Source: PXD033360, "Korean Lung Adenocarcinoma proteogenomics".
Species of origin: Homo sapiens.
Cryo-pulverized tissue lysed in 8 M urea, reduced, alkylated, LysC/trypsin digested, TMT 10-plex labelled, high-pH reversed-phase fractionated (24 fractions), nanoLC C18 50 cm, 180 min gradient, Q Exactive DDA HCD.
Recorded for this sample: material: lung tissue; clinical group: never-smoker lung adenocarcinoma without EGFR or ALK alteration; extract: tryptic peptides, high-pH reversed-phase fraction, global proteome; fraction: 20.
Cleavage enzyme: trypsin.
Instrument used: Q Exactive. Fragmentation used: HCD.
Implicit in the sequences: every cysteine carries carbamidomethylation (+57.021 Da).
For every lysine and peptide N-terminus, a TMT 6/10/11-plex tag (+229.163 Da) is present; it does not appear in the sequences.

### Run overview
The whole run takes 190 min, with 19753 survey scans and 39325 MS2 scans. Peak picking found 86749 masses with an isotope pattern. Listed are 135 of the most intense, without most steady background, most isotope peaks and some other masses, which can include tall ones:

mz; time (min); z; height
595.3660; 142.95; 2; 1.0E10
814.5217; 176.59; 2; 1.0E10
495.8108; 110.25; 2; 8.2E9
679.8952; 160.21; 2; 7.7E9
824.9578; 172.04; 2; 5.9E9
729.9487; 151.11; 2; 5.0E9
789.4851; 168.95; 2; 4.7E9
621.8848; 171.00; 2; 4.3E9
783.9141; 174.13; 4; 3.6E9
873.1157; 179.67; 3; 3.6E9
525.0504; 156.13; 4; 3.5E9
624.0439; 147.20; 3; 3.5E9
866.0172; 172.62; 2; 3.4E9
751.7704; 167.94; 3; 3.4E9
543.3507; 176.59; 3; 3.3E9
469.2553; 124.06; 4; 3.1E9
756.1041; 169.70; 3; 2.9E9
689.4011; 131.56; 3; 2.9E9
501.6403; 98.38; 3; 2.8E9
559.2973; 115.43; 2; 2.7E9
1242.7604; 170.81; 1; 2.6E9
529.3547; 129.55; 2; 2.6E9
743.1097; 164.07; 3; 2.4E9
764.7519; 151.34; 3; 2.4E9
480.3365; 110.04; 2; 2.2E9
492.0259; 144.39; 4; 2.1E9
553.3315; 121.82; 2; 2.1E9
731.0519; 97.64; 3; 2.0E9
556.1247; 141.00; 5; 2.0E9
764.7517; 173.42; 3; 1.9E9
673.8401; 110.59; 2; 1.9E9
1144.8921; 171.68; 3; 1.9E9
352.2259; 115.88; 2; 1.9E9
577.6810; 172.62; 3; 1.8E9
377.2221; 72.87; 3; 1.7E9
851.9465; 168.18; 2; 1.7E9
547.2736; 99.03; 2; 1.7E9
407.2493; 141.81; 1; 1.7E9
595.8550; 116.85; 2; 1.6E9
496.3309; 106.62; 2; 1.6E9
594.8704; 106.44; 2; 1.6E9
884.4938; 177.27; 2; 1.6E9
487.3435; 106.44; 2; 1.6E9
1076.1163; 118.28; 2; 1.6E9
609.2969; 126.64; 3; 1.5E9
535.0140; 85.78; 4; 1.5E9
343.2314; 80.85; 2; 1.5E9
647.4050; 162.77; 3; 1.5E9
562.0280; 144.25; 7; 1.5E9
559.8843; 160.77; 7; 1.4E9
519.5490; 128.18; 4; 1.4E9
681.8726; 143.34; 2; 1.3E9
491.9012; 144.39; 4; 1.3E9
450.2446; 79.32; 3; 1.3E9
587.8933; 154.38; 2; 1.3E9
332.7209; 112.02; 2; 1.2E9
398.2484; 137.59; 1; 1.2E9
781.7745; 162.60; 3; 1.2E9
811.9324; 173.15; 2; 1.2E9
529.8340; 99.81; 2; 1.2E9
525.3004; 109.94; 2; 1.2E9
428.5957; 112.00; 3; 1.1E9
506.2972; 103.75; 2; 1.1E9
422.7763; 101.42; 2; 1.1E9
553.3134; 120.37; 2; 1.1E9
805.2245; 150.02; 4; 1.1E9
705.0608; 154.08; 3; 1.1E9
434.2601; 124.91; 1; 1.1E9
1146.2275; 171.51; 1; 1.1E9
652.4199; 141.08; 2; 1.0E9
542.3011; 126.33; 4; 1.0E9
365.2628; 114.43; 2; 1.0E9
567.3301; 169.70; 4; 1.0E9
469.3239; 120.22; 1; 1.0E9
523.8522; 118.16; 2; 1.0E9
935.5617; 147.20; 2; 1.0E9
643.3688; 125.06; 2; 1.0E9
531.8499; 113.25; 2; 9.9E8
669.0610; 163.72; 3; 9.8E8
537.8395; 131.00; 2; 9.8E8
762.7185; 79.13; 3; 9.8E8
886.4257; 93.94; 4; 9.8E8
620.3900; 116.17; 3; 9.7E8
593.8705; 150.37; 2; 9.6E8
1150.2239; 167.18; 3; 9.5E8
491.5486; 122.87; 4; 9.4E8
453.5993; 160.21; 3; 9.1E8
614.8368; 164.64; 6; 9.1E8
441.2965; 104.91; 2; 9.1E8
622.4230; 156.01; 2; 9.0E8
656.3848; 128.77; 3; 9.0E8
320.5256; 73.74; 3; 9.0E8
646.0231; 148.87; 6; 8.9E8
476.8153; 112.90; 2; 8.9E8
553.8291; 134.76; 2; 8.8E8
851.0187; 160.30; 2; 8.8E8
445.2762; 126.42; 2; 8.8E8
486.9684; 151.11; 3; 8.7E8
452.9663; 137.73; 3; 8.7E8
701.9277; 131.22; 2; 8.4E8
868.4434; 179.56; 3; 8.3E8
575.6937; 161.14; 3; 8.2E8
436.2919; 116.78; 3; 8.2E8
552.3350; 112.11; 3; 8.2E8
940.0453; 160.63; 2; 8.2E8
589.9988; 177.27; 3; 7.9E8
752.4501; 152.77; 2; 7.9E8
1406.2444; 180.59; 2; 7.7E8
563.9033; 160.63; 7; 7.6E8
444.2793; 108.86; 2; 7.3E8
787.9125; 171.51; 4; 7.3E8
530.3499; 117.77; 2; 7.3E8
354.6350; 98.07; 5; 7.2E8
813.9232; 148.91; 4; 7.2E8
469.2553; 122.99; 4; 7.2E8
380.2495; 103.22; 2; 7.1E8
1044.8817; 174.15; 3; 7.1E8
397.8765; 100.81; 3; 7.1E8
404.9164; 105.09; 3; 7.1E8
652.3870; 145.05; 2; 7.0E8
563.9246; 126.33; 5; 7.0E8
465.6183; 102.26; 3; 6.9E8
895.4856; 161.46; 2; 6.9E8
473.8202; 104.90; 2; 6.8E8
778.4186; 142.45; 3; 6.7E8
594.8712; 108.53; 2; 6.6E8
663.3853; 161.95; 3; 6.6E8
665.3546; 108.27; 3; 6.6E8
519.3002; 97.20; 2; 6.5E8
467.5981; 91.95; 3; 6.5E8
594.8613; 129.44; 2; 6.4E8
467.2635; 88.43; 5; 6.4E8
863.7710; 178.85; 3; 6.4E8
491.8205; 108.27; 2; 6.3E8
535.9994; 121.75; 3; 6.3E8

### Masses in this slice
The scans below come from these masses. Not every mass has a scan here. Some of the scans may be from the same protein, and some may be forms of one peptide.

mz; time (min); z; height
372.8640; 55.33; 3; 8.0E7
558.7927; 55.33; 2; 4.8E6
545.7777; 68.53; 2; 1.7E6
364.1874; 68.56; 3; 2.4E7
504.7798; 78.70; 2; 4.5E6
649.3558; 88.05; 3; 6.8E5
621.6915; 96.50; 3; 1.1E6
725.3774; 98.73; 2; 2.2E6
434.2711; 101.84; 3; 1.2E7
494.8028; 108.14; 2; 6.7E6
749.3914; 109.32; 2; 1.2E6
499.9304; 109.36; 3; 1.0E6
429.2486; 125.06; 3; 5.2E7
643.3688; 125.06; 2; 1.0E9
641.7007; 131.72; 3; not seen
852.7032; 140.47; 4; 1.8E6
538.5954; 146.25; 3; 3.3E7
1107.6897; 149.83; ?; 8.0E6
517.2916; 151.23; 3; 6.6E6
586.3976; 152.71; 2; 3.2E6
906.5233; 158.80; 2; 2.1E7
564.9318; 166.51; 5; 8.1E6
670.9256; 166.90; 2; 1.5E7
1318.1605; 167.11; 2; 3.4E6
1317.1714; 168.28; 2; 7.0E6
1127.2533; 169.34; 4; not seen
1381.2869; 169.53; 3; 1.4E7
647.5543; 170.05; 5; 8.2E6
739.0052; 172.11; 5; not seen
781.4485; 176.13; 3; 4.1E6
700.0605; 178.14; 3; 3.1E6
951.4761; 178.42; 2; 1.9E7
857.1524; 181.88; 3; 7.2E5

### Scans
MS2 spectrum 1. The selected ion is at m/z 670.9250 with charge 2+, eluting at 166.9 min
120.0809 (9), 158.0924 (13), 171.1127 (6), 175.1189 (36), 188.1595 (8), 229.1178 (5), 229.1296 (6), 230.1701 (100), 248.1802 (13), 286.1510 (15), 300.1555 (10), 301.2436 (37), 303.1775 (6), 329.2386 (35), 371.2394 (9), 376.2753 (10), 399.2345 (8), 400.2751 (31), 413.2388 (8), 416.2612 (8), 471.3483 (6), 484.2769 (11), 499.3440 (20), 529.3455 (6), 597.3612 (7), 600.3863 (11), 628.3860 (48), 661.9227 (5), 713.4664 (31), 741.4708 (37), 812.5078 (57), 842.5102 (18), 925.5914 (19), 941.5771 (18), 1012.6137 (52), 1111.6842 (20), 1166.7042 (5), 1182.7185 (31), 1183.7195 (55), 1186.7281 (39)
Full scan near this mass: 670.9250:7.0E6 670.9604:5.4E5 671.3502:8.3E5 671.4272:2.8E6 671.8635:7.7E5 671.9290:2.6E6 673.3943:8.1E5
Candidates, best first:
  VAVELALLGAR: very strong
Peak labels:
y1-17 158.0924
AV internal 171.1127
y1 175.1189
VE internal 229.1178
y2-17 229.1296
intact tag 230.1701
y3-17 286.1510
AVE internal 300.1555
a1 301.2436
y3 303.1775
b1 329.2386
y4-17 399.2345
b2 400.2751
AVEL internal 413.2388
y4 416.2612
a3 471.3483
b3 499.3440
y5 529.3455
y6 600.3863
b4 628.3860
prec-18^2 661.9227
y7 713.4664
b5 741.4708
b6 812.5078
y8 842.5102
b7 925.5914
y9 941.5771
y10 1012.6137

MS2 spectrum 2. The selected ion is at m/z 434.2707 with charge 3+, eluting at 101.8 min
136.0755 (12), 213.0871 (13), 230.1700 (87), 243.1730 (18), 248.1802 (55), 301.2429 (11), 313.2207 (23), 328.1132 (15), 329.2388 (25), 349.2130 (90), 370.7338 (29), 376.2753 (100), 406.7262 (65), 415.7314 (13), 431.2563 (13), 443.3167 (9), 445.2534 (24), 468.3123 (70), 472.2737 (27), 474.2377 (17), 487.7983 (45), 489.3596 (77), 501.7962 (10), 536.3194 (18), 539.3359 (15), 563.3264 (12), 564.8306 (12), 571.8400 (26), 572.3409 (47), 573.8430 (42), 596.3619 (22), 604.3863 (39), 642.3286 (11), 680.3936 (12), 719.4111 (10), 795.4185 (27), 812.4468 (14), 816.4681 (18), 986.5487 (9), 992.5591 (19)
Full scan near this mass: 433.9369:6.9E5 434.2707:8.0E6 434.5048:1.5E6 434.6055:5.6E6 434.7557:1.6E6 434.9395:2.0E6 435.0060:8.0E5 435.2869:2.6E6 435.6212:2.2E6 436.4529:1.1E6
Candidates, best first:
  VRPDDLK: very strong
Peak labels:
PD internal 213.0871
intact tag 230.1700
b2^2 243.1730
a1 301.2429
PDD internal 328.1132
b1 329.2388
b4^2 349.2130
y1 376.2753
b5^2 406.7262
b2-17 468.3123
y2 489.3596
y3 604.3863
b4-17 680.3936
y4 719.4111
b5-17 795.4185
b5 812.4468
y5 816.4681

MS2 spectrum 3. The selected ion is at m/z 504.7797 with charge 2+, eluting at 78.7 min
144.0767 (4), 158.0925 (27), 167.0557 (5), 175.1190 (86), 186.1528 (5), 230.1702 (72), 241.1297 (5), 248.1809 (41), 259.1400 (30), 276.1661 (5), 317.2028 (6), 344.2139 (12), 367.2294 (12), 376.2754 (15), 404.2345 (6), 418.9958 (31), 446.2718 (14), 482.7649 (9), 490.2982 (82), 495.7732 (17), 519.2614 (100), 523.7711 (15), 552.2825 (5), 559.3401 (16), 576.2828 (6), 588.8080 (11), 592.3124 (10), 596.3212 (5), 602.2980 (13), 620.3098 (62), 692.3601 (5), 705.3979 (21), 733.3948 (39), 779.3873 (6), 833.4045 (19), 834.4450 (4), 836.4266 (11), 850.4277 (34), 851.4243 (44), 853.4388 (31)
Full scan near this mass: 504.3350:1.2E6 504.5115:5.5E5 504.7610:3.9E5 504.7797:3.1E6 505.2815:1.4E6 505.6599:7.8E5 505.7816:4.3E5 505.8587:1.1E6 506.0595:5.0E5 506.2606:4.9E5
Candidates, best first:
  SSDTLTR: very strong
Peak labels:
y1-17 158.0925
y1 175.1190
intact tag 230.1702
y2-17 259.1400
y2 276.1661
b1 317.2028
b2 404.2345
y4 490.2982
prec-18^2 495.7732
b3 519.2614
a4 592.3124
b4-18 602.2980
b4 620.3098
y6 692.3601
a5 705.3979
b5 733.3948
b6 834.4450

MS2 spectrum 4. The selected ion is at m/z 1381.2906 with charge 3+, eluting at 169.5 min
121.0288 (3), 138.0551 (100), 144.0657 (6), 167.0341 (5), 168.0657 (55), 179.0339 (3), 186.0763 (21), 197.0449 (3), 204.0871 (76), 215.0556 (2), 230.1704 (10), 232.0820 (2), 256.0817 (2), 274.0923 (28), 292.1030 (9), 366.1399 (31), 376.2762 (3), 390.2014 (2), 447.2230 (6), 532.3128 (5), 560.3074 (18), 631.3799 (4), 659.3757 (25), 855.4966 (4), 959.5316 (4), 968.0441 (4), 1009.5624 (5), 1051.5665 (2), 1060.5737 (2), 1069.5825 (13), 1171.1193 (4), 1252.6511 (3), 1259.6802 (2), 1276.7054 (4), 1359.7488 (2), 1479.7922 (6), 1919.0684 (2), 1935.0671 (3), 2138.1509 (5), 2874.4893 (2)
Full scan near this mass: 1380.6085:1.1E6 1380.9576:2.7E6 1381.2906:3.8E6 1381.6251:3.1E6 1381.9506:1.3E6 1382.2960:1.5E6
Candidates, best first:
  CGLVPVLAENYN(HexNAc4Hex5NeuAc2)K selected as M+2: strong
Peak labels:
oxonium HexNAc fragment 138.0551
oxonium HexNAc fragment 144.0657
oxonium HexNAc-2H2O 168.0657
oxonium HexNAc-H2O 186.0763
oxonium HexNAc 204.0871
intact tag 230.1704
oxonium NeuAc-H2O 274.0923
oxonium NeuAc 292.1030
oxonium HexHexNAc 366.1399
y1 376.2762
b1 390.2014
b2 447.2230
a3 532.3128
b3 560.3074
a4 631.3799
b4 659.3757
b6 855.4966
Y0^2 968.0441
Y1^2 1069.5825
Y2^2 1171.1193
y9-17 1259.6802
y9 1276.7054
Y0 1935.0671
Y1 2138.1509

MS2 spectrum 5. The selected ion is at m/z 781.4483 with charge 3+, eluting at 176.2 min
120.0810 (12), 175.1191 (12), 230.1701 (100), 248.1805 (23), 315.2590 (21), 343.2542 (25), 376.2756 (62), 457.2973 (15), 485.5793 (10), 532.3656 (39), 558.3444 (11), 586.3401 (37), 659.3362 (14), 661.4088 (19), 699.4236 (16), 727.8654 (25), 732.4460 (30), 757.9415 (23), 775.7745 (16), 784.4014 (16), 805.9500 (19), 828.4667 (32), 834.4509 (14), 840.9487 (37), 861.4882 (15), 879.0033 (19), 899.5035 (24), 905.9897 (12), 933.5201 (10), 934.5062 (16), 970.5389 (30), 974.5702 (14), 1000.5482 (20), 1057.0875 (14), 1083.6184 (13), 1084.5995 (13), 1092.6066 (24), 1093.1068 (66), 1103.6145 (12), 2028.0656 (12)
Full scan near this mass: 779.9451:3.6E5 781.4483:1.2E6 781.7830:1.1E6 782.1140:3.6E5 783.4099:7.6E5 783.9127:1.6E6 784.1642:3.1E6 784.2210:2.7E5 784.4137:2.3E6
Candidates, best first:
  LNEIEAALRELEAEGVK: very strong
Peak labels:
intact tag 230.1701
a1 315.2590
b1 343.2542
y1 376.2756
b2 457.2973
y3 532.3656
a3 558.3444
b3 586.3401
y4 661.4088
b4 699.4236
y5 732.4460
y12^2 757.9415
prec-17^3 775.7745
b12^2 805.9500
b5 828.4667
y6 861.4882
y14^2 879.0033
b6 899.5035
b14^2 905.9897
b15^2 934.5062
b7 970.5389
y7 974.5702
y16^2 1000.5482
b8 1083.6184
y8 1103.6145

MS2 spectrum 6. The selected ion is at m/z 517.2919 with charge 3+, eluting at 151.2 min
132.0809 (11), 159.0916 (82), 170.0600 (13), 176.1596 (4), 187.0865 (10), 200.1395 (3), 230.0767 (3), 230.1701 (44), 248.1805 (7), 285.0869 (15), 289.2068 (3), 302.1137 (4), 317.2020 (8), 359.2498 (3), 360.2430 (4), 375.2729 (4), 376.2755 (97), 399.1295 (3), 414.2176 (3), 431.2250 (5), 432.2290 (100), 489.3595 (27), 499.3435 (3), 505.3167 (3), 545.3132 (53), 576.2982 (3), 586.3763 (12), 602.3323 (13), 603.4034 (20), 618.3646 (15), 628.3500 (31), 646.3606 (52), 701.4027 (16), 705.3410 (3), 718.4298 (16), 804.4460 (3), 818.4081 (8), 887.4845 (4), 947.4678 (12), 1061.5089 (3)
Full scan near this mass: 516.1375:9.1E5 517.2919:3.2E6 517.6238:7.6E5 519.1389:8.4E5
Candidates, best first:
  SDLTWDNLK: very strong
Peak labels:
immonium W 159.0916
DN internal 230.0767
intact tag 230.1701
a1 289.2068
WD internal 302.1137
b1 317.2020
y1-17 359.2498
y1 376.2755
b2-18 414.2176
b2 432.2290
y2 489.3595
b3 545.3132
y3-17 586.3763
y3 603.4034
a4 618.3646
b4-18 628.3500
b4 646.3606
y4-17 701.4027
y4 718.4298
y5-17 887.4845
b6 947.4678
b7 1061.5089

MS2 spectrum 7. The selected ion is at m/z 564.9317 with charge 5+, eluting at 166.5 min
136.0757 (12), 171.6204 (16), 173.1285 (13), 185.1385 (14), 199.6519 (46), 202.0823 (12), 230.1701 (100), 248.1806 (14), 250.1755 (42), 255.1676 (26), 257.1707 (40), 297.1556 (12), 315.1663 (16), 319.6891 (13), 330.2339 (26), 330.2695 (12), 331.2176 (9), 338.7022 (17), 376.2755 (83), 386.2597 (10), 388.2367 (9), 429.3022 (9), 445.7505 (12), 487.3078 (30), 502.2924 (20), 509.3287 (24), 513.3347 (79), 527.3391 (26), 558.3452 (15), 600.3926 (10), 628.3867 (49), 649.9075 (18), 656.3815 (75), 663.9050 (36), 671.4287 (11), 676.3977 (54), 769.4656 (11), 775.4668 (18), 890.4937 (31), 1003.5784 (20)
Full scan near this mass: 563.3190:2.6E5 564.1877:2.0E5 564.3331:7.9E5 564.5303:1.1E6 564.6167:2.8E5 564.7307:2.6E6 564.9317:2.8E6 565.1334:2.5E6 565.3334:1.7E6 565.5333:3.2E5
Candidates, best first:
  M(ox)LTELEKALNSIIDVYHK: strong
Peak labels:
immonium Y 136.0757
intact tag 230.1701
y2^2 257.1707
LNS-18 internal 297.1556
LNS internal 315.1663
y3^2 338.7022
y1 376.2755
y4^2 388.2367
y5^2 445.7505
y6^2 502.2924
y2 513.3347
b3-64 527.3391
EKA internal 558.3452
LEK internal 600.3926
b4-64 656.3815
LEKA internal 671.4287
y3 676.3977
b5-64 769.4656
y4 775.4668
y5 890.4937
y6 1003.5784

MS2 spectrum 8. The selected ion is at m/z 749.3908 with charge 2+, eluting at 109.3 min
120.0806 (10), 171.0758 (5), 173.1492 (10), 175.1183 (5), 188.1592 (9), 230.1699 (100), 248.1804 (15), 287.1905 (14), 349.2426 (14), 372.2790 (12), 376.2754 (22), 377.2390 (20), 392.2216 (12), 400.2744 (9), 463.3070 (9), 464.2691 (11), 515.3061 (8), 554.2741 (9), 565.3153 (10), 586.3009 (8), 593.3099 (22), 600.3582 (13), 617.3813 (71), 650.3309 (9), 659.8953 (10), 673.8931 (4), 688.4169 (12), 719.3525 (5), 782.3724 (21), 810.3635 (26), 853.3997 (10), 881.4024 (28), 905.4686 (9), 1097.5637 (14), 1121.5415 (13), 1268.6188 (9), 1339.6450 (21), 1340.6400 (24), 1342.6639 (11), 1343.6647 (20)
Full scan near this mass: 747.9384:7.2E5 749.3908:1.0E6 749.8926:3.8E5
Candidates, best first:
  FSEGCAPGSK: very strong
Peak labels:
immonium F 120.0806
intact tag 230.1699
a1 349.2426
y1 376.2754
b1 377.2390
y2 463.3070
b2 464.2691
a3 565.3153
b3 593.3099
y4-17 600.3582
y4 617.3813
b4 650.3309
y5 688.4169
a5 782.3724
b5 810.3635
a6 853.3997
b6 881.4024
y7 905.4686
y9 1121.5415

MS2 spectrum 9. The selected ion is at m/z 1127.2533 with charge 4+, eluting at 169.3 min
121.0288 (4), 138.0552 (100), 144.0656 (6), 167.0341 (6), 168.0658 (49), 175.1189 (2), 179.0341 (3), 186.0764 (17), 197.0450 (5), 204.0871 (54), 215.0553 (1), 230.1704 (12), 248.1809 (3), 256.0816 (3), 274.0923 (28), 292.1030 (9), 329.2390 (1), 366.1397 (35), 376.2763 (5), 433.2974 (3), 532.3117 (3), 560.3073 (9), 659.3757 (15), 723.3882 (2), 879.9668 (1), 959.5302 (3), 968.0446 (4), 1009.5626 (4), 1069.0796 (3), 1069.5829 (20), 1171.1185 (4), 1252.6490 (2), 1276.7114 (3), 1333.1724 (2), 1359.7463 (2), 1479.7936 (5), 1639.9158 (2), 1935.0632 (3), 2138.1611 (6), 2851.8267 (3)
Candidates, best first:
  CGLVPVLAENYN(HexNAc5Hex6NeuAc2)K selected as M+1: strong
Peak labels:
oxonium HexNAc fragment 138.0552
oxonium HexNAc fragment 144.0656
oxonium HexNAc-2H2O 168.0658
oxonium HexNAc-H2O 186.0764
oxonium HexNAc 204.0871
intact tag 230.1704
oxonium NeuAc-H2O 274.0923
oxonium NeuAc 292.1030
oxonium HexHexNAc 366.1397
y1 376.2763
a3 532.3117
b3 560.3073
b4 659.3757
Y0^2 968.0446
Y1^2 1069.5829
Y2^2 1171.1185
y9 1276.7114
Y4^2 1333.1724
Y0 1935.0632
Y1 2138.1611

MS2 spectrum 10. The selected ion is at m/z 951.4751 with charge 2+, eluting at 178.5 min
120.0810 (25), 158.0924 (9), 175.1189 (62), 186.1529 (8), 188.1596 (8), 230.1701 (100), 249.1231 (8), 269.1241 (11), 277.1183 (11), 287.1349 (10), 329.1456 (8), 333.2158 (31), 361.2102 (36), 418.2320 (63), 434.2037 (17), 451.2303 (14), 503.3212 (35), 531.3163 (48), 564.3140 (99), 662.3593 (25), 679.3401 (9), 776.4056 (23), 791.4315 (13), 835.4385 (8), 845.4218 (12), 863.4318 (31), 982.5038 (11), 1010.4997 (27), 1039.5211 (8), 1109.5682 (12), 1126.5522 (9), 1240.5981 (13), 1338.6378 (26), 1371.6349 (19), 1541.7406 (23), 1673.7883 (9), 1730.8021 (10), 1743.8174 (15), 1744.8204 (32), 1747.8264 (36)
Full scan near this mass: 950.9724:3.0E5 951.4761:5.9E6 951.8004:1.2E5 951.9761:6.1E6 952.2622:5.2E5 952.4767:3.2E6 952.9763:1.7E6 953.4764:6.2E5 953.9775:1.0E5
Candidates, best first:
  MGIMNSFVNDIFER: very strong
Peak labels:
immonium F 120.0810
y1-17 158.0924
y1 175.1189
intact tag 230.1701
FE-28 internal 249.1231
FE internal 277.1183
y2-17 287.1349
VND internal 329.1456
a1 333.2158
b1 361.2102
b2 418.2320
y3-17 434.2037
y3 451.2303
a3 503.3212
b3 531.3163
y4 564.3140
b4 662.3593
y5 679.3401
b5 776.4056
a6 835.4385
b6-18 845.4218
b6 863.4318
a7 982.5038
b7 1010.4997
y8 1039.5211
b8 1109.5682
y9 1126.5522
y10 1240.5981
b10 1338.6378
y11 1371.6349
y13 1541.7406

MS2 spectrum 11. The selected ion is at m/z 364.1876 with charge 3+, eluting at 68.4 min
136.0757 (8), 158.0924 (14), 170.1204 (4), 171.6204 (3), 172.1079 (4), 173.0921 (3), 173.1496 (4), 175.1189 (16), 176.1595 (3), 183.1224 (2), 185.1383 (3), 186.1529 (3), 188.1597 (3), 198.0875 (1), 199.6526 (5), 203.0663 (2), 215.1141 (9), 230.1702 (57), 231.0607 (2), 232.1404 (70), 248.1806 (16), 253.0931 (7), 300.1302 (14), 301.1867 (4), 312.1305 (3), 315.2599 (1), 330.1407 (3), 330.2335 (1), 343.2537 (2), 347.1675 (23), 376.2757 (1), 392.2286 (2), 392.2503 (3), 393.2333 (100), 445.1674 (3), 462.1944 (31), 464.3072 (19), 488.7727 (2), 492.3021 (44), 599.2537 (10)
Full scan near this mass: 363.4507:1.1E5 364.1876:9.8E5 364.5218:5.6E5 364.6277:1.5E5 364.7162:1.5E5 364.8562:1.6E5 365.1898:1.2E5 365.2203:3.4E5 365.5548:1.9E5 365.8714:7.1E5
Candidates, best first:
  YVHDDGR: very strong
Peak labels:
immonium Y 136.0757
y1-17 158.0924
y1 175.1189
DD-28 internal 203.0663
y2-17 215.1141
intact tag 230.1702
DD internal 231.0607
y2 232.1404
HD internal 253.0931
y5^2 300.1302
y3-17 330.1407
y3 347.1675
b1 393.2333
y4-17 445.1674
y4 462.1944
a2 464.3072
b2 492.3021
y5 599.2537

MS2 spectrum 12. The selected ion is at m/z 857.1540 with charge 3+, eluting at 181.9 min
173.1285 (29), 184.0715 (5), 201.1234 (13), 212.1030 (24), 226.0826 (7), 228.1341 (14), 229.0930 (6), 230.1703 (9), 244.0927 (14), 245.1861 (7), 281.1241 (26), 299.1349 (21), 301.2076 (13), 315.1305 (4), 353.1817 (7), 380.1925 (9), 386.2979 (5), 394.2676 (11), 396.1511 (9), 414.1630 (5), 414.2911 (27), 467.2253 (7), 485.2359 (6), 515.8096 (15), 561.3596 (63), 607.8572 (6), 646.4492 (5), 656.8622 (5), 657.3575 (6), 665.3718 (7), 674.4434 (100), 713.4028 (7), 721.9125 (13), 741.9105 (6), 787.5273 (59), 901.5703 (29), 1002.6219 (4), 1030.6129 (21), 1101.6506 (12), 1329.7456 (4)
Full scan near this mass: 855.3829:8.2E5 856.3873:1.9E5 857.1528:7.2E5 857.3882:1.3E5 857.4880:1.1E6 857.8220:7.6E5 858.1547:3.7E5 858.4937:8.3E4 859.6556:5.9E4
Candidates, best first:
  AIFILNEANNLGLLDPNSVSLI: strong
Peak labels:
SL-28 internal 173.1285
SL internal 201.1234
PN internal 212.1030
NE-18 internal 226.0826
LN internal 228.1341
NN internal 229.0930
intact tag 230.1703
NE internal 244.0927
y2 245.1861
PNS-18 internal 281.1241
PNS internal 299.1349
b1 301.2076
NEA internal 315.1305
a2 386.2979
DPNS internal 414.1630
b2 414.2911
PNSVS internal 485.2359
b3 561.3596
a4 646.4492
b4 674.4434
b5 787.5273
b6 901.5703
a7 1002.6219
b7 1030.6129
b8 1101.6506
b10 1329.7456

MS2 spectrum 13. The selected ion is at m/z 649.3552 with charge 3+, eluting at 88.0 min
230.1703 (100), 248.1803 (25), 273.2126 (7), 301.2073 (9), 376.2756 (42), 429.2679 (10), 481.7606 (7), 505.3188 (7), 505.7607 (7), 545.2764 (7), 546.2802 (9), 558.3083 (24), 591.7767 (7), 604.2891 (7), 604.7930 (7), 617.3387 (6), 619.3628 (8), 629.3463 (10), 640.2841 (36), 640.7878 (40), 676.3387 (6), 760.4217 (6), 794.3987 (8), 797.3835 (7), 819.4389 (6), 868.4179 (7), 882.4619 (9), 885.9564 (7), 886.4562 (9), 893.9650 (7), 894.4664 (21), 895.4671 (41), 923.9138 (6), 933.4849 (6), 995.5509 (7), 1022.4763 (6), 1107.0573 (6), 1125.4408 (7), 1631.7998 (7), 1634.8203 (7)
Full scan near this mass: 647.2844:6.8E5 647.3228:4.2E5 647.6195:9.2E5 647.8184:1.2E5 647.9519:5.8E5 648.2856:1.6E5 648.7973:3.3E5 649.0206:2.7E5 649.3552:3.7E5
Candidates, best first:
  AQEANRLNAENEK selected as M+1: very strong
Peak labels:
intact tag 230.1703
a1 273.2126
b1 301.2073
y1 376.2756
b2 429.2679
y2 505.3188
b3 558.3083
y3 619.3628
b4 629.3463
y5 819.4389
b6-17 882.4619
y6 933.4849
b7-17 995.5509

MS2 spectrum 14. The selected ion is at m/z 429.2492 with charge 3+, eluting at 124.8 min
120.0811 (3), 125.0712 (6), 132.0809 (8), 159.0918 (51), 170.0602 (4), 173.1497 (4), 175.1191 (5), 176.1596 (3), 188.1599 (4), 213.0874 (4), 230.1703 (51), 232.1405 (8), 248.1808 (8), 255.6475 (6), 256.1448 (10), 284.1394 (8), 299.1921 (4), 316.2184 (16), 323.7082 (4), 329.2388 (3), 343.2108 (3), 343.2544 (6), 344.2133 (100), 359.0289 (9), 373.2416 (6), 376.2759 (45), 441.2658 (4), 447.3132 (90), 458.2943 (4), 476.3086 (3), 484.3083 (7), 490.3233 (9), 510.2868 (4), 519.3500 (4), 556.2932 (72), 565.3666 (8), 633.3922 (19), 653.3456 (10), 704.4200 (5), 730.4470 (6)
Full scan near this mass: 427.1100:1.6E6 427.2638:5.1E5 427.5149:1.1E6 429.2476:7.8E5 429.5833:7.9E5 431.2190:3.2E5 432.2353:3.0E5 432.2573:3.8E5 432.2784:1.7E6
Candidates, best first:
  NPDPWAK: very strong
Peak labels:
immonium W 159.0918
PD internal 213.0874
intact tag 230.1703
PW-28 internal 256.1448
PW internal 284.1394
a1 316.2184
b1 344.2133
y1 376.2759
b2 441.2658
y2 447.3132
b3 556.2932
y3 633.3922
b4 653.3456
y4 730.4470

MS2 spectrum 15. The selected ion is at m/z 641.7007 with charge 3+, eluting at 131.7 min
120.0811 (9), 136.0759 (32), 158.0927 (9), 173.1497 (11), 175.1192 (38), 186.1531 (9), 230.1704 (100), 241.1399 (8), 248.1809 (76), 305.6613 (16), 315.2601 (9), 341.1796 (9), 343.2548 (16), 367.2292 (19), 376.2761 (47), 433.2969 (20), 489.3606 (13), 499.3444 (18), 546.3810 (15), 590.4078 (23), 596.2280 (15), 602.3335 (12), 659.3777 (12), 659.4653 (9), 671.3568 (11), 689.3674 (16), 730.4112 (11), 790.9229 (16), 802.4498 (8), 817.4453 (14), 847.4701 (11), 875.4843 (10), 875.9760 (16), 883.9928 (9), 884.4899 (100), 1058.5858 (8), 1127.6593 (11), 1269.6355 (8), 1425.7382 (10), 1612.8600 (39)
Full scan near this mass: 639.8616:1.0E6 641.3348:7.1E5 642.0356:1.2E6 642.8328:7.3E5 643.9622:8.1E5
Candidates, best first:
  LRCASIQKFGER: strong
Peak labels:
immonium F 120.0811
y1-17 158.0927
y1 175.1192
a1 315.2601
b1 343.2548
b2 499.3444
b3 659.3777
b4 730.4112
y11^2 790.9229
b5 817.4453
b7 1058.5858

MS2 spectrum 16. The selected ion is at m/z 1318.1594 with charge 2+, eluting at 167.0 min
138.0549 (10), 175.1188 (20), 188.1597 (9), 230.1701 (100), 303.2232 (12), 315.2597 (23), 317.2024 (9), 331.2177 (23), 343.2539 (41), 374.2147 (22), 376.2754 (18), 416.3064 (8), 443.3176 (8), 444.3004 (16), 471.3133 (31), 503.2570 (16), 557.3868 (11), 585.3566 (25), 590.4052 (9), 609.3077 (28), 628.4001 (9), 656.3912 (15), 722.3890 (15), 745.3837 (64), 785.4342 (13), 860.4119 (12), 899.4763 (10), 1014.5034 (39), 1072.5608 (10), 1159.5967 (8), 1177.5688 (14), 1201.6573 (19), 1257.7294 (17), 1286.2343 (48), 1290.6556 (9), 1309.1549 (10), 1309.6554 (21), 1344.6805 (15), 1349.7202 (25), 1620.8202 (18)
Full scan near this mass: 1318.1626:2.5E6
Candidates, best first:
  LQNAENDYINASLVDIEEAQR selected as M+1: very strong
Peak labels:
y1 175.1188
intact tag 230.1701
a1 315.2597
b1 343.2539
y3 374.2147
a2 443.3176
b2 471.3133
y4 503.2570
b3 585.3566
a4 628.4001
b4 656.3912
y6 745.3837
b5 785.4342
y7 860.4119
b6 899.4763
b7 1014.5034
y9 1072.5608
y10 1159.5967
b8 1177.5688
b9 1290.6556
prec-17^2 1309.1549
prec-17^2 13C 1309.6554
y12 1344.6805
y14 1620.8202

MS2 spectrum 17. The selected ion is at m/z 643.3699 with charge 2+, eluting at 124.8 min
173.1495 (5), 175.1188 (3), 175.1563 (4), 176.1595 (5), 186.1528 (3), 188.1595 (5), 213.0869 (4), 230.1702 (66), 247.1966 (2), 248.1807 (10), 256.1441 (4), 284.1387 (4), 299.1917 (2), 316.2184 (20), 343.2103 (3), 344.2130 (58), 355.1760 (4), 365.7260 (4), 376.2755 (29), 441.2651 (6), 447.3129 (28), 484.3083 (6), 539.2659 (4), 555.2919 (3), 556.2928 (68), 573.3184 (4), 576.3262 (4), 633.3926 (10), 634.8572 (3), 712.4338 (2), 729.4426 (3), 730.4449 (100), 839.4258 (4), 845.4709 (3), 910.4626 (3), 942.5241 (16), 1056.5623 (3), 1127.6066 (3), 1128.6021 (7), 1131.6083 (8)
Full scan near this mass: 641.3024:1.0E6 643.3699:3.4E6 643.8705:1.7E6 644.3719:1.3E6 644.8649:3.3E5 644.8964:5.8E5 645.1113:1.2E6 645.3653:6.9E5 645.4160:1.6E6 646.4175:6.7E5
The same neutral mass as scan 14, in a different charge state and at about the same time. Shared peaks include scan 14's b1, b2, b3, y1, y2, y3 and y4.
Candidates, best first:
  NPDPWAK: very strong
Peak labels:
PD internal 213.0869
intact tag 230.1702
PW-28 internal 256.1441
PW internal 284.1387
a1 316.2184
b1 344.2130
PWA internal 355.1760
y4^2 365.7260
y1 376.2755
b2 441.2651
y2 447.3129
b3-17 539.2659
b3 556.2928
y3 633.3926
prec-17^2 634.8572
y4-18 712.4338
y4 730.4449
b5 839.4258
y5 845.4709
b6 910.4626
y6 942.5241

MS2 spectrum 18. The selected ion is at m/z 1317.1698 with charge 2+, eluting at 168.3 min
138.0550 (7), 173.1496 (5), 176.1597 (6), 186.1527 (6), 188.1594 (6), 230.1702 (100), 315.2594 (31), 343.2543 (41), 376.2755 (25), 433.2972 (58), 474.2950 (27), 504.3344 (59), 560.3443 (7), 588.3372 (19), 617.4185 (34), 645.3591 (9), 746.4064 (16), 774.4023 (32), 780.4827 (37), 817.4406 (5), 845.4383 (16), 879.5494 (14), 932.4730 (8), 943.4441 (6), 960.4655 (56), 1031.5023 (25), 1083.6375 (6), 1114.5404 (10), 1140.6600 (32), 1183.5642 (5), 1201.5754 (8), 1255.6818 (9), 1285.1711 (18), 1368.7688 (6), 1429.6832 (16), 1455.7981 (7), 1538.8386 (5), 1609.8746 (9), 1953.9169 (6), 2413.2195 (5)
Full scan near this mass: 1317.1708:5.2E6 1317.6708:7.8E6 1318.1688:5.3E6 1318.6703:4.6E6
Candidates, best first:
  IMNGEADAM(ox)SLDGGFVYIAGK: very strong
Peak labels:
intact tag 230.1702
a1 315.2594
b1 343.2543
y1 376.2755
y2 433.2972
b2 474.2950
y3 504.3344
a3 560.3443
b3 588.3372
y4 617.4185
b4 645.3591
a5 746.4064
b5 774.4023
y5 780.4827
a6 817.4406
b6 845.4383
y6 879.5494
a7 932.4730
b7-17 943.4441
b7 960.4655
b8 1031.5023
y8 1083.6375
b9-64 1114.5404
y9 1140.6600
b10-64 1201.5754
y10 1255.6818
prec-64^2 1285.1711
y11 1368.7688
b12-64 1429.6832
y12 1455.7981
y13-64 1538.8386
y14-64 1609.8746

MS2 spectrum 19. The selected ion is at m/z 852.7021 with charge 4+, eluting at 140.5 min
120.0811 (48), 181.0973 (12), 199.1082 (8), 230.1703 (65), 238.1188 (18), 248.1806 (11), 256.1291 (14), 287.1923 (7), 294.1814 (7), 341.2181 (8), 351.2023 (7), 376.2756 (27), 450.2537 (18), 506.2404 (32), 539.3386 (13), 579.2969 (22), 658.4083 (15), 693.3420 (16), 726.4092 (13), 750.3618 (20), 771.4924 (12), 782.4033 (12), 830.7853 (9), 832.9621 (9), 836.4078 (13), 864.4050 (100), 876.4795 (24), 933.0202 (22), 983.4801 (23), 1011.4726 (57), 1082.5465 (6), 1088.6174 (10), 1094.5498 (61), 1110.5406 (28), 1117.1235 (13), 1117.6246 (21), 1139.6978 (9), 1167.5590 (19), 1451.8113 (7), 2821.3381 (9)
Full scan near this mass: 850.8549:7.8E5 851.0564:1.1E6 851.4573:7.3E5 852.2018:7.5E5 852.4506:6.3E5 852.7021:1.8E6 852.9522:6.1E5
Candidates, best first:
  GYENGNFVGPTIISNVKPNM(ox)TCYK selected as M+1: moderate
  GYENGNFVGP(ox)TIISNVKPNMTCYK selected as M+1: very weak
  GYENGNFVGPTIISNVKP(ox)NMTCYK selected as M+1: very weak
Positional isomers that this scan does not fully resolve.
Peak labels, taking the likeliest candidate:
immonium F 120.0811
PT-18 internal 181.0973
PT internal 199.1082
intact tag 230.1703
GPT-18 internal 238.1188
GPT internal 256.1291
b1 287.1923
y1 376.2756
b2 450.2537
y2 539.3386
b3 579.2969
SNVK internal 658.4083
b4 693.3420
b5 750.3618
y4-18 782.4033
a6 836.4078
b6 864.4050
a7 983.4801
b7 1011.4726
a8 1082.5465
y7-64 1094.5498
b8 1110.5406
b9 1167.5590
y8-64 1451.8113

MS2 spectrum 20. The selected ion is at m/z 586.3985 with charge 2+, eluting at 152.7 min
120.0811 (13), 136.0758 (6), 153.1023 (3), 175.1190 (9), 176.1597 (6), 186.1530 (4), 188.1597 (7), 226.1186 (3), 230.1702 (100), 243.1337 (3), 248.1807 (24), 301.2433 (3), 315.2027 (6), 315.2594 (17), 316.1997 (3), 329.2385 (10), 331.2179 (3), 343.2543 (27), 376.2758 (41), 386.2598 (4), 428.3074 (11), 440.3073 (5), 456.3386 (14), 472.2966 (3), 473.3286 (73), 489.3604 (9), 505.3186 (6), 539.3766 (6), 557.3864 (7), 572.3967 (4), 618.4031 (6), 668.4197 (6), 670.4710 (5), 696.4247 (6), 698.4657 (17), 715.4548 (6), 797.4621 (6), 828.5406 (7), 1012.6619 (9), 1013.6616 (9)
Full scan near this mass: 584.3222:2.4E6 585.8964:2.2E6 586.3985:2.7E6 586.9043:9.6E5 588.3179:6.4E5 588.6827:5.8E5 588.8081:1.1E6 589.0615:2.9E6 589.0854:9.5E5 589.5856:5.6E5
Candidates, best first: unknown

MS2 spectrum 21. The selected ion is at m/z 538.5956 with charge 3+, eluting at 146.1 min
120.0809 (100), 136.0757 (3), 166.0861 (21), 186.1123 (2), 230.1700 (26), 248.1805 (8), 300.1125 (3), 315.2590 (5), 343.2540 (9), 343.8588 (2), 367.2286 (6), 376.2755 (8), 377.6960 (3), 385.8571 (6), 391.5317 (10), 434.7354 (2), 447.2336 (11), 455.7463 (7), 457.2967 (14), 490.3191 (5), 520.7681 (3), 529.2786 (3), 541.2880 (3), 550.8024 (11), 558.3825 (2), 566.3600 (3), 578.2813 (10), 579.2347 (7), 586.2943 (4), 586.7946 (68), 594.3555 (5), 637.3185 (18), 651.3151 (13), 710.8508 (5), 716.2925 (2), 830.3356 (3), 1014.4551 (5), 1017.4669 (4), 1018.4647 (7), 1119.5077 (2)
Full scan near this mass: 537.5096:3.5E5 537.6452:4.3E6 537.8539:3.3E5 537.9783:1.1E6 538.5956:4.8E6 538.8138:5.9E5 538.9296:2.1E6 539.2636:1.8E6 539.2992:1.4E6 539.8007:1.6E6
Candidates, best first:
  INHCRFDEFF: very strong
Peak labels:
immonium F 120.0809
y1 166.0861
intact tag 230.1700
a1 315.2590
b1 343.2540
b4^2 377.6960
b5-17^2 447.2336
b5^2 455.7463
b2 457.2967
b6-17^2 520.7681
b6^2 529.2786
a3 566.3600
b7-17^2 578.2813
CRFD internal 579.2347
b7^2 586.7946
b3 594.3555
b8^2 651.3151

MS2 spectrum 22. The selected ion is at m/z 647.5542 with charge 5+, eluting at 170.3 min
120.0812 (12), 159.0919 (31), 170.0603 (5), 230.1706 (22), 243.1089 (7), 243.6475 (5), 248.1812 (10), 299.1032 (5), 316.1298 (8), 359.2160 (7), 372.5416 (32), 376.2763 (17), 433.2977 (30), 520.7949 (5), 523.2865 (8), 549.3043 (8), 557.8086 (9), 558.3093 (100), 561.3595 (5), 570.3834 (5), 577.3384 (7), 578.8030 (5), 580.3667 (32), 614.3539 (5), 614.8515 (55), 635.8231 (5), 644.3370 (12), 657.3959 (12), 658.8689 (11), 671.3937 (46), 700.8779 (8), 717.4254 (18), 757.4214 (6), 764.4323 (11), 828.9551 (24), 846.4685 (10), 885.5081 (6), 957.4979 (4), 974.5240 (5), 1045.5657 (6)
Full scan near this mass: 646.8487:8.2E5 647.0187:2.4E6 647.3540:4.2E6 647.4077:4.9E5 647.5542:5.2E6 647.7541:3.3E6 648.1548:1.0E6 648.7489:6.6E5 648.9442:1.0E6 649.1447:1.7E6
Candidates, best first:
  SM(ox)GGKEDLIWELLNQAQEHFGK: strong
Peak labels:
immonium F 120.0812
immonium W 159.0919
intact tag 230.1706
y4^2 359.2160
y1 376.2763
y2 433.2977
y7^2 523.2865
y8-17^2 578.8030
y3 580.3667
y9-17^2 635.8231
y9^2 644.3370
y10^2 700.8779
y4 717.4254
y11^2 757.4214
y5 846.4685
y6-17 957.4979
y6 974.5240
y7 1045.5657

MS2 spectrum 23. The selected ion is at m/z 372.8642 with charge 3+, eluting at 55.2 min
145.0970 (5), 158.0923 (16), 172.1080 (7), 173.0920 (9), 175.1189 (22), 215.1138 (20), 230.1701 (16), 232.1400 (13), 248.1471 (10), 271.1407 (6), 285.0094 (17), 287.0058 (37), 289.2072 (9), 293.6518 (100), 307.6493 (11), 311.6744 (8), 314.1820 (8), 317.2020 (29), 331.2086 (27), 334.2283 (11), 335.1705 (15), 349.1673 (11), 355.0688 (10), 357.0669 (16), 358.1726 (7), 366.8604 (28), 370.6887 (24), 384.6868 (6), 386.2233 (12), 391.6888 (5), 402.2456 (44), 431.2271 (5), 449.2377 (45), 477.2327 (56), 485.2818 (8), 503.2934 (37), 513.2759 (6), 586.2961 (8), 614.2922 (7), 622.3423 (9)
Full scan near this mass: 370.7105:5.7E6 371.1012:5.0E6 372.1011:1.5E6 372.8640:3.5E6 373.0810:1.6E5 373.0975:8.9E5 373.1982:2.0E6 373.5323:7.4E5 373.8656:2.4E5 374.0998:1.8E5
Candidates, best first:
  SCHTAVGR: very strong
Peak labels:
TA-28 internal 145.0970
y1-17 158.0923
TA internal 173.0920
y1 175.1189
y2-17 215.1138
intact tag 230.1701
y2 232.1400
a1 289.2072
b3^2 307.6493
y6-18^2 311.6744
y3-17 314.1820
b1 317.2020
y3 331.2086
b4-18^2 349.1673
b4^2 358.1726
prec-18^3 366.8604
b5-18^2 384.6868
y7-18^2 391.6888
y4 402.2456
a2 449.2377
b2 477.2327
y5-18 485.2818
y5 503.2934
a3 586.2961
b3 614.2922
y6-18 622.3423

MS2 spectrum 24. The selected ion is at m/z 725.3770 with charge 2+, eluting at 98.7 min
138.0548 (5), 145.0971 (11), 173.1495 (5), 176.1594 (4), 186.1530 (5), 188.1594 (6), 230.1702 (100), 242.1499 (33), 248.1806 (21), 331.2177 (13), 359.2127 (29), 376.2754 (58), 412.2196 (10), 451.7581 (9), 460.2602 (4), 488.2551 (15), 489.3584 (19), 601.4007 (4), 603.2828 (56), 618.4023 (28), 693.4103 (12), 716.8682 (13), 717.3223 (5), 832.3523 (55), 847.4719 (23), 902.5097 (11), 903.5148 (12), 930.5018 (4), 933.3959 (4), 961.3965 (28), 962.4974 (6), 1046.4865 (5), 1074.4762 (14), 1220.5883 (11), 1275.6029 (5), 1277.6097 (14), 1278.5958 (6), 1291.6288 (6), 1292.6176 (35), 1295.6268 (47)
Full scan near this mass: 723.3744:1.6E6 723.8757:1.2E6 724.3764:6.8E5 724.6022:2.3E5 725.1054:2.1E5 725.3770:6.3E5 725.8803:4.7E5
Candidates, best first:
  EEDNDEIK: very strong
Peak labels:
intact tag 230.1702
a1 331.2177
b1 359.2127
y1 376.2754
a2 460.2602
b2 488.2551
y2 489.3584
b3 603.2828
y3 618.4023
prec-17^2 716.8682
b4 717.3223
b5 832.3523
y5 847.4719
a6 933.3959
b6 961.3965
y6 962.4974
a7 1046.4865
b7 1074.4762

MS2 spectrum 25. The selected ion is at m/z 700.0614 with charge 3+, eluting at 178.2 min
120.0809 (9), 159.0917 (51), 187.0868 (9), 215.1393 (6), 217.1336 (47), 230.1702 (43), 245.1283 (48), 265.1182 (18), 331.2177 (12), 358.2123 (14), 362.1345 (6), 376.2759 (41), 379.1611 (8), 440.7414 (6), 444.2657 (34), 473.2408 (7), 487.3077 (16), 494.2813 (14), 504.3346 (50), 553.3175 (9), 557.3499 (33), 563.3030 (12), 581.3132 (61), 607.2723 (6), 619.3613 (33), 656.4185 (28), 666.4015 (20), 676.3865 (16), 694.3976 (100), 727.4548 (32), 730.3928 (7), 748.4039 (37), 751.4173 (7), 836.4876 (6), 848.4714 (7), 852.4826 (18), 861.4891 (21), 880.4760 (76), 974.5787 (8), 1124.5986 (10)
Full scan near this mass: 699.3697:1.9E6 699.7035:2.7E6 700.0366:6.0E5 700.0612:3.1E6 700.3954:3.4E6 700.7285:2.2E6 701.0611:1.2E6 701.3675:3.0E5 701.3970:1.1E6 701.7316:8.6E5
Candidates, best first:
  TYSLWPFLLEDQK: very strong
Peak labels:
immonium F 120.0809
immonium W 159.0917
PF-28 internal 217.1336
intact tag 230.1702
PF internal 245.1283
b1 331.2177
PFL internal 358.2123
y1 376.2759
y2-17 487.3077
b2 494.2813
y2 504.3346
a3 553.3175
b3-18 563.3030
b3 581.3132
y3 619.3613
a4 666.4015
b4-18 676.3865
b4 694.3976
y4-18 730.3928
y4 748.4039
a5 852.4826
y5 861.4891
b5 880.4760
y6 974.5787
b7 1124.5986

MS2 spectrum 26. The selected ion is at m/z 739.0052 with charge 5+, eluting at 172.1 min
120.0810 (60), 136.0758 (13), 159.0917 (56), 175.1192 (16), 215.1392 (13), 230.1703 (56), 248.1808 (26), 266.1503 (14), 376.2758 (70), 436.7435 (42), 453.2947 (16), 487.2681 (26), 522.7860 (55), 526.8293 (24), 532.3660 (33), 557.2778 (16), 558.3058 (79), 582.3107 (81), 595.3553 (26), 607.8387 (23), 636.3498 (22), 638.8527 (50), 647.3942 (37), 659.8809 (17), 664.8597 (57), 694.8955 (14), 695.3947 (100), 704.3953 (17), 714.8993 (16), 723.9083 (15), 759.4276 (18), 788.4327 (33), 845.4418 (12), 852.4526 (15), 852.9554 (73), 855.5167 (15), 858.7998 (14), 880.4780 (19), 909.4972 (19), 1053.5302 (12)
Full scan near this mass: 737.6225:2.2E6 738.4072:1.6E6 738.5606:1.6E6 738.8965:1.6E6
Candidates, best first:
  SMGGKEDLIWELLNQAQEHFGKDK selected as M+1: weak
  SMGGKEDLIWELLN(deam)QAQEHFGKDK: very weak
  SMGGKEDLIWELLNQ(deam)AQEHFGKDK: very weak
Peak labels, taking the likeliest candidate:
immonium F 120.0810
immonium W 159.0917
intact tag 230.1703
y1 376.2758
y4^2 453.2947
y5^2 526.8293
b7^2 582.3107
y6^2 595.3553
b8^2 638.8527
y7^2 659.8809
b9^2 695.3947
y8-18^2 714.8993
y8^2 723.9083
y9^2 759.4276
b10^2 788.4327
b11^2 852.9554
y11^2 880.4780
b12^2 909.4972

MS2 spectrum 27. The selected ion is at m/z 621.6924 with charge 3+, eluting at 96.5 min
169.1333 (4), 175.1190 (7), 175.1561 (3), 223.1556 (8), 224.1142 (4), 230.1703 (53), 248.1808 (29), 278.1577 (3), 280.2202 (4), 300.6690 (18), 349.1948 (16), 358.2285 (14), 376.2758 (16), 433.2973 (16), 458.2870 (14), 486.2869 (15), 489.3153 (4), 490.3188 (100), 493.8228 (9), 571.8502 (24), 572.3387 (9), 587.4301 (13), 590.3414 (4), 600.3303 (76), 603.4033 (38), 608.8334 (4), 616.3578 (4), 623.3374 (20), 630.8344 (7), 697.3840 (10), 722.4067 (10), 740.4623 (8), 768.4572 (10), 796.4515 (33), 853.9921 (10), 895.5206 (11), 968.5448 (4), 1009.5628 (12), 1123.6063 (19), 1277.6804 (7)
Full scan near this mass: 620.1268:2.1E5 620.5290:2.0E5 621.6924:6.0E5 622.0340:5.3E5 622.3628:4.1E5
Candidates, best first:
  QQNPVVNNHIGGK: very strong
Peak labels:
intact tag 230.1703
b1 358.2285
y1 376.2758
y2 433.2973
b2 486.2869
y3 490.3188
a3 572.3387
b3 600.3303
y4 603.4033
b9^2 630.8344
b4 697.3840
y5 740.4623
a5 768.4572
b5 796.4515
b6 895.5206
y7 968.5448
b7 1009.5628
b8 1123.6063

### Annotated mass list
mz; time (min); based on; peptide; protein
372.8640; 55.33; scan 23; SCHTAVGR; TF
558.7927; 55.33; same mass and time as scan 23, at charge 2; SCHTAVGR; TF
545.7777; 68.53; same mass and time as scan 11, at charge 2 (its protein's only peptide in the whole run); YVHDDGR; GMFG (rests on one peptide)
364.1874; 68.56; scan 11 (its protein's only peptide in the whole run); YVHDDGR; GMFG (rests on one peptide)
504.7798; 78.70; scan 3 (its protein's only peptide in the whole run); SSDTLTR; PDE5A (or a close relative) (rests on one peptide)
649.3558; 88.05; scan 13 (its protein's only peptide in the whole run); AQEANRLNAENEK selected as M+1; ATG16L1 (rests on one peptide)
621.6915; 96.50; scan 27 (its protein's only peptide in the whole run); QQNPVVNNHIGGK; INTS6 (rests on one peptide)
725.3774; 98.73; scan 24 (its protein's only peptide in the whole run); EEDNDEIK; CHORDC1 (rests on one peptide)
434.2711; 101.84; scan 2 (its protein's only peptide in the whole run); VRPDDLK; NCF1B (or a close relative) (rests on one peptide)
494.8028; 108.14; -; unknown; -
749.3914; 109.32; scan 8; FSEGCAPGSK; TF
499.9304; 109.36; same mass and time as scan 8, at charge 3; FSEGCAPGSK; TF
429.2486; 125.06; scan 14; NPDPWAK; TF
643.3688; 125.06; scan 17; NPDPWAK; TF
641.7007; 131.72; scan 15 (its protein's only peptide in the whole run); LRCASIQKFGER; ALB of Bos taurus, a contaminant (rests on one peptide)
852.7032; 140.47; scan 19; GYENGNFVGPTIISNVKPNM(ox)TCYK selected as M+1 (site uncertain); ALDH6A1
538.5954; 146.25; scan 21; INHCRFDEFF; TF
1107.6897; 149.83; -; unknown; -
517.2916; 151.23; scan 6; SDLTWDNLK; TF
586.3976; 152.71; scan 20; unknown; -
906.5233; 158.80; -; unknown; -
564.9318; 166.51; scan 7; M(ox)LTELEKALNSIIDVYHK; S100A8
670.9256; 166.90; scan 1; VAVELALLGAR; MICAL1
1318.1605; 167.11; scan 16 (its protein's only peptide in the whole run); LQNAENDYINASLVDIEEAQR selected as M+1; PTPN2 (rests on one peptide)
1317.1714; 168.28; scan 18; IMNGEADAM(ox)SLDGGFVYIAGK; TF
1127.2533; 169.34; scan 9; CGLVPVLAENYN(HexNAc5Hex6NeuAc2)K selected as M+1; TF
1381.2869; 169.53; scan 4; CGLVPVLAENYN(HexNAc4Hex5NeuAc2)K selected as M+2; TF
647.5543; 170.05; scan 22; SM(ox)GGKEDLIWELLNQAQEHFGK; TF
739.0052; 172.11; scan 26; SMGGKEDLIWELLNQAQEHFGKDK selected as M+1 (modification uncertain); TF
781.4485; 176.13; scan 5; LNEIEAALRELEAEGVK; MICAL1
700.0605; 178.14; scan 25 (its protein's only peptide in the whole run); TYSLWPFLLEDQK; MTMR6 (rests on one peptide)
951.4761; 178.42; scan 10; MGIMNSFVNDIFER; H2BC11 (or a close relative)
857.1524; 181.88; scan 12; AIFILNEANNLGLLDPNSVSLI; ITIH2

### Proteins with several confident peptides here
- Scans 1 and 5: 2 peptides of [F-actin]-monooxygenase MICAL1 (MICAL1, Q8TDZ2). These scans cover residues 99-109 and 935-951 of its 1067 residues.
- Scans 4, 6, 8, 9, 14, 17, 18, 21, 22, 23 and 26: 9 peptides of Serotransferrin (TF, P02787). These scans cover residues 274-297, 400-433, 456-464, 468-475, 490-508 and 565-571 of its 698 residues.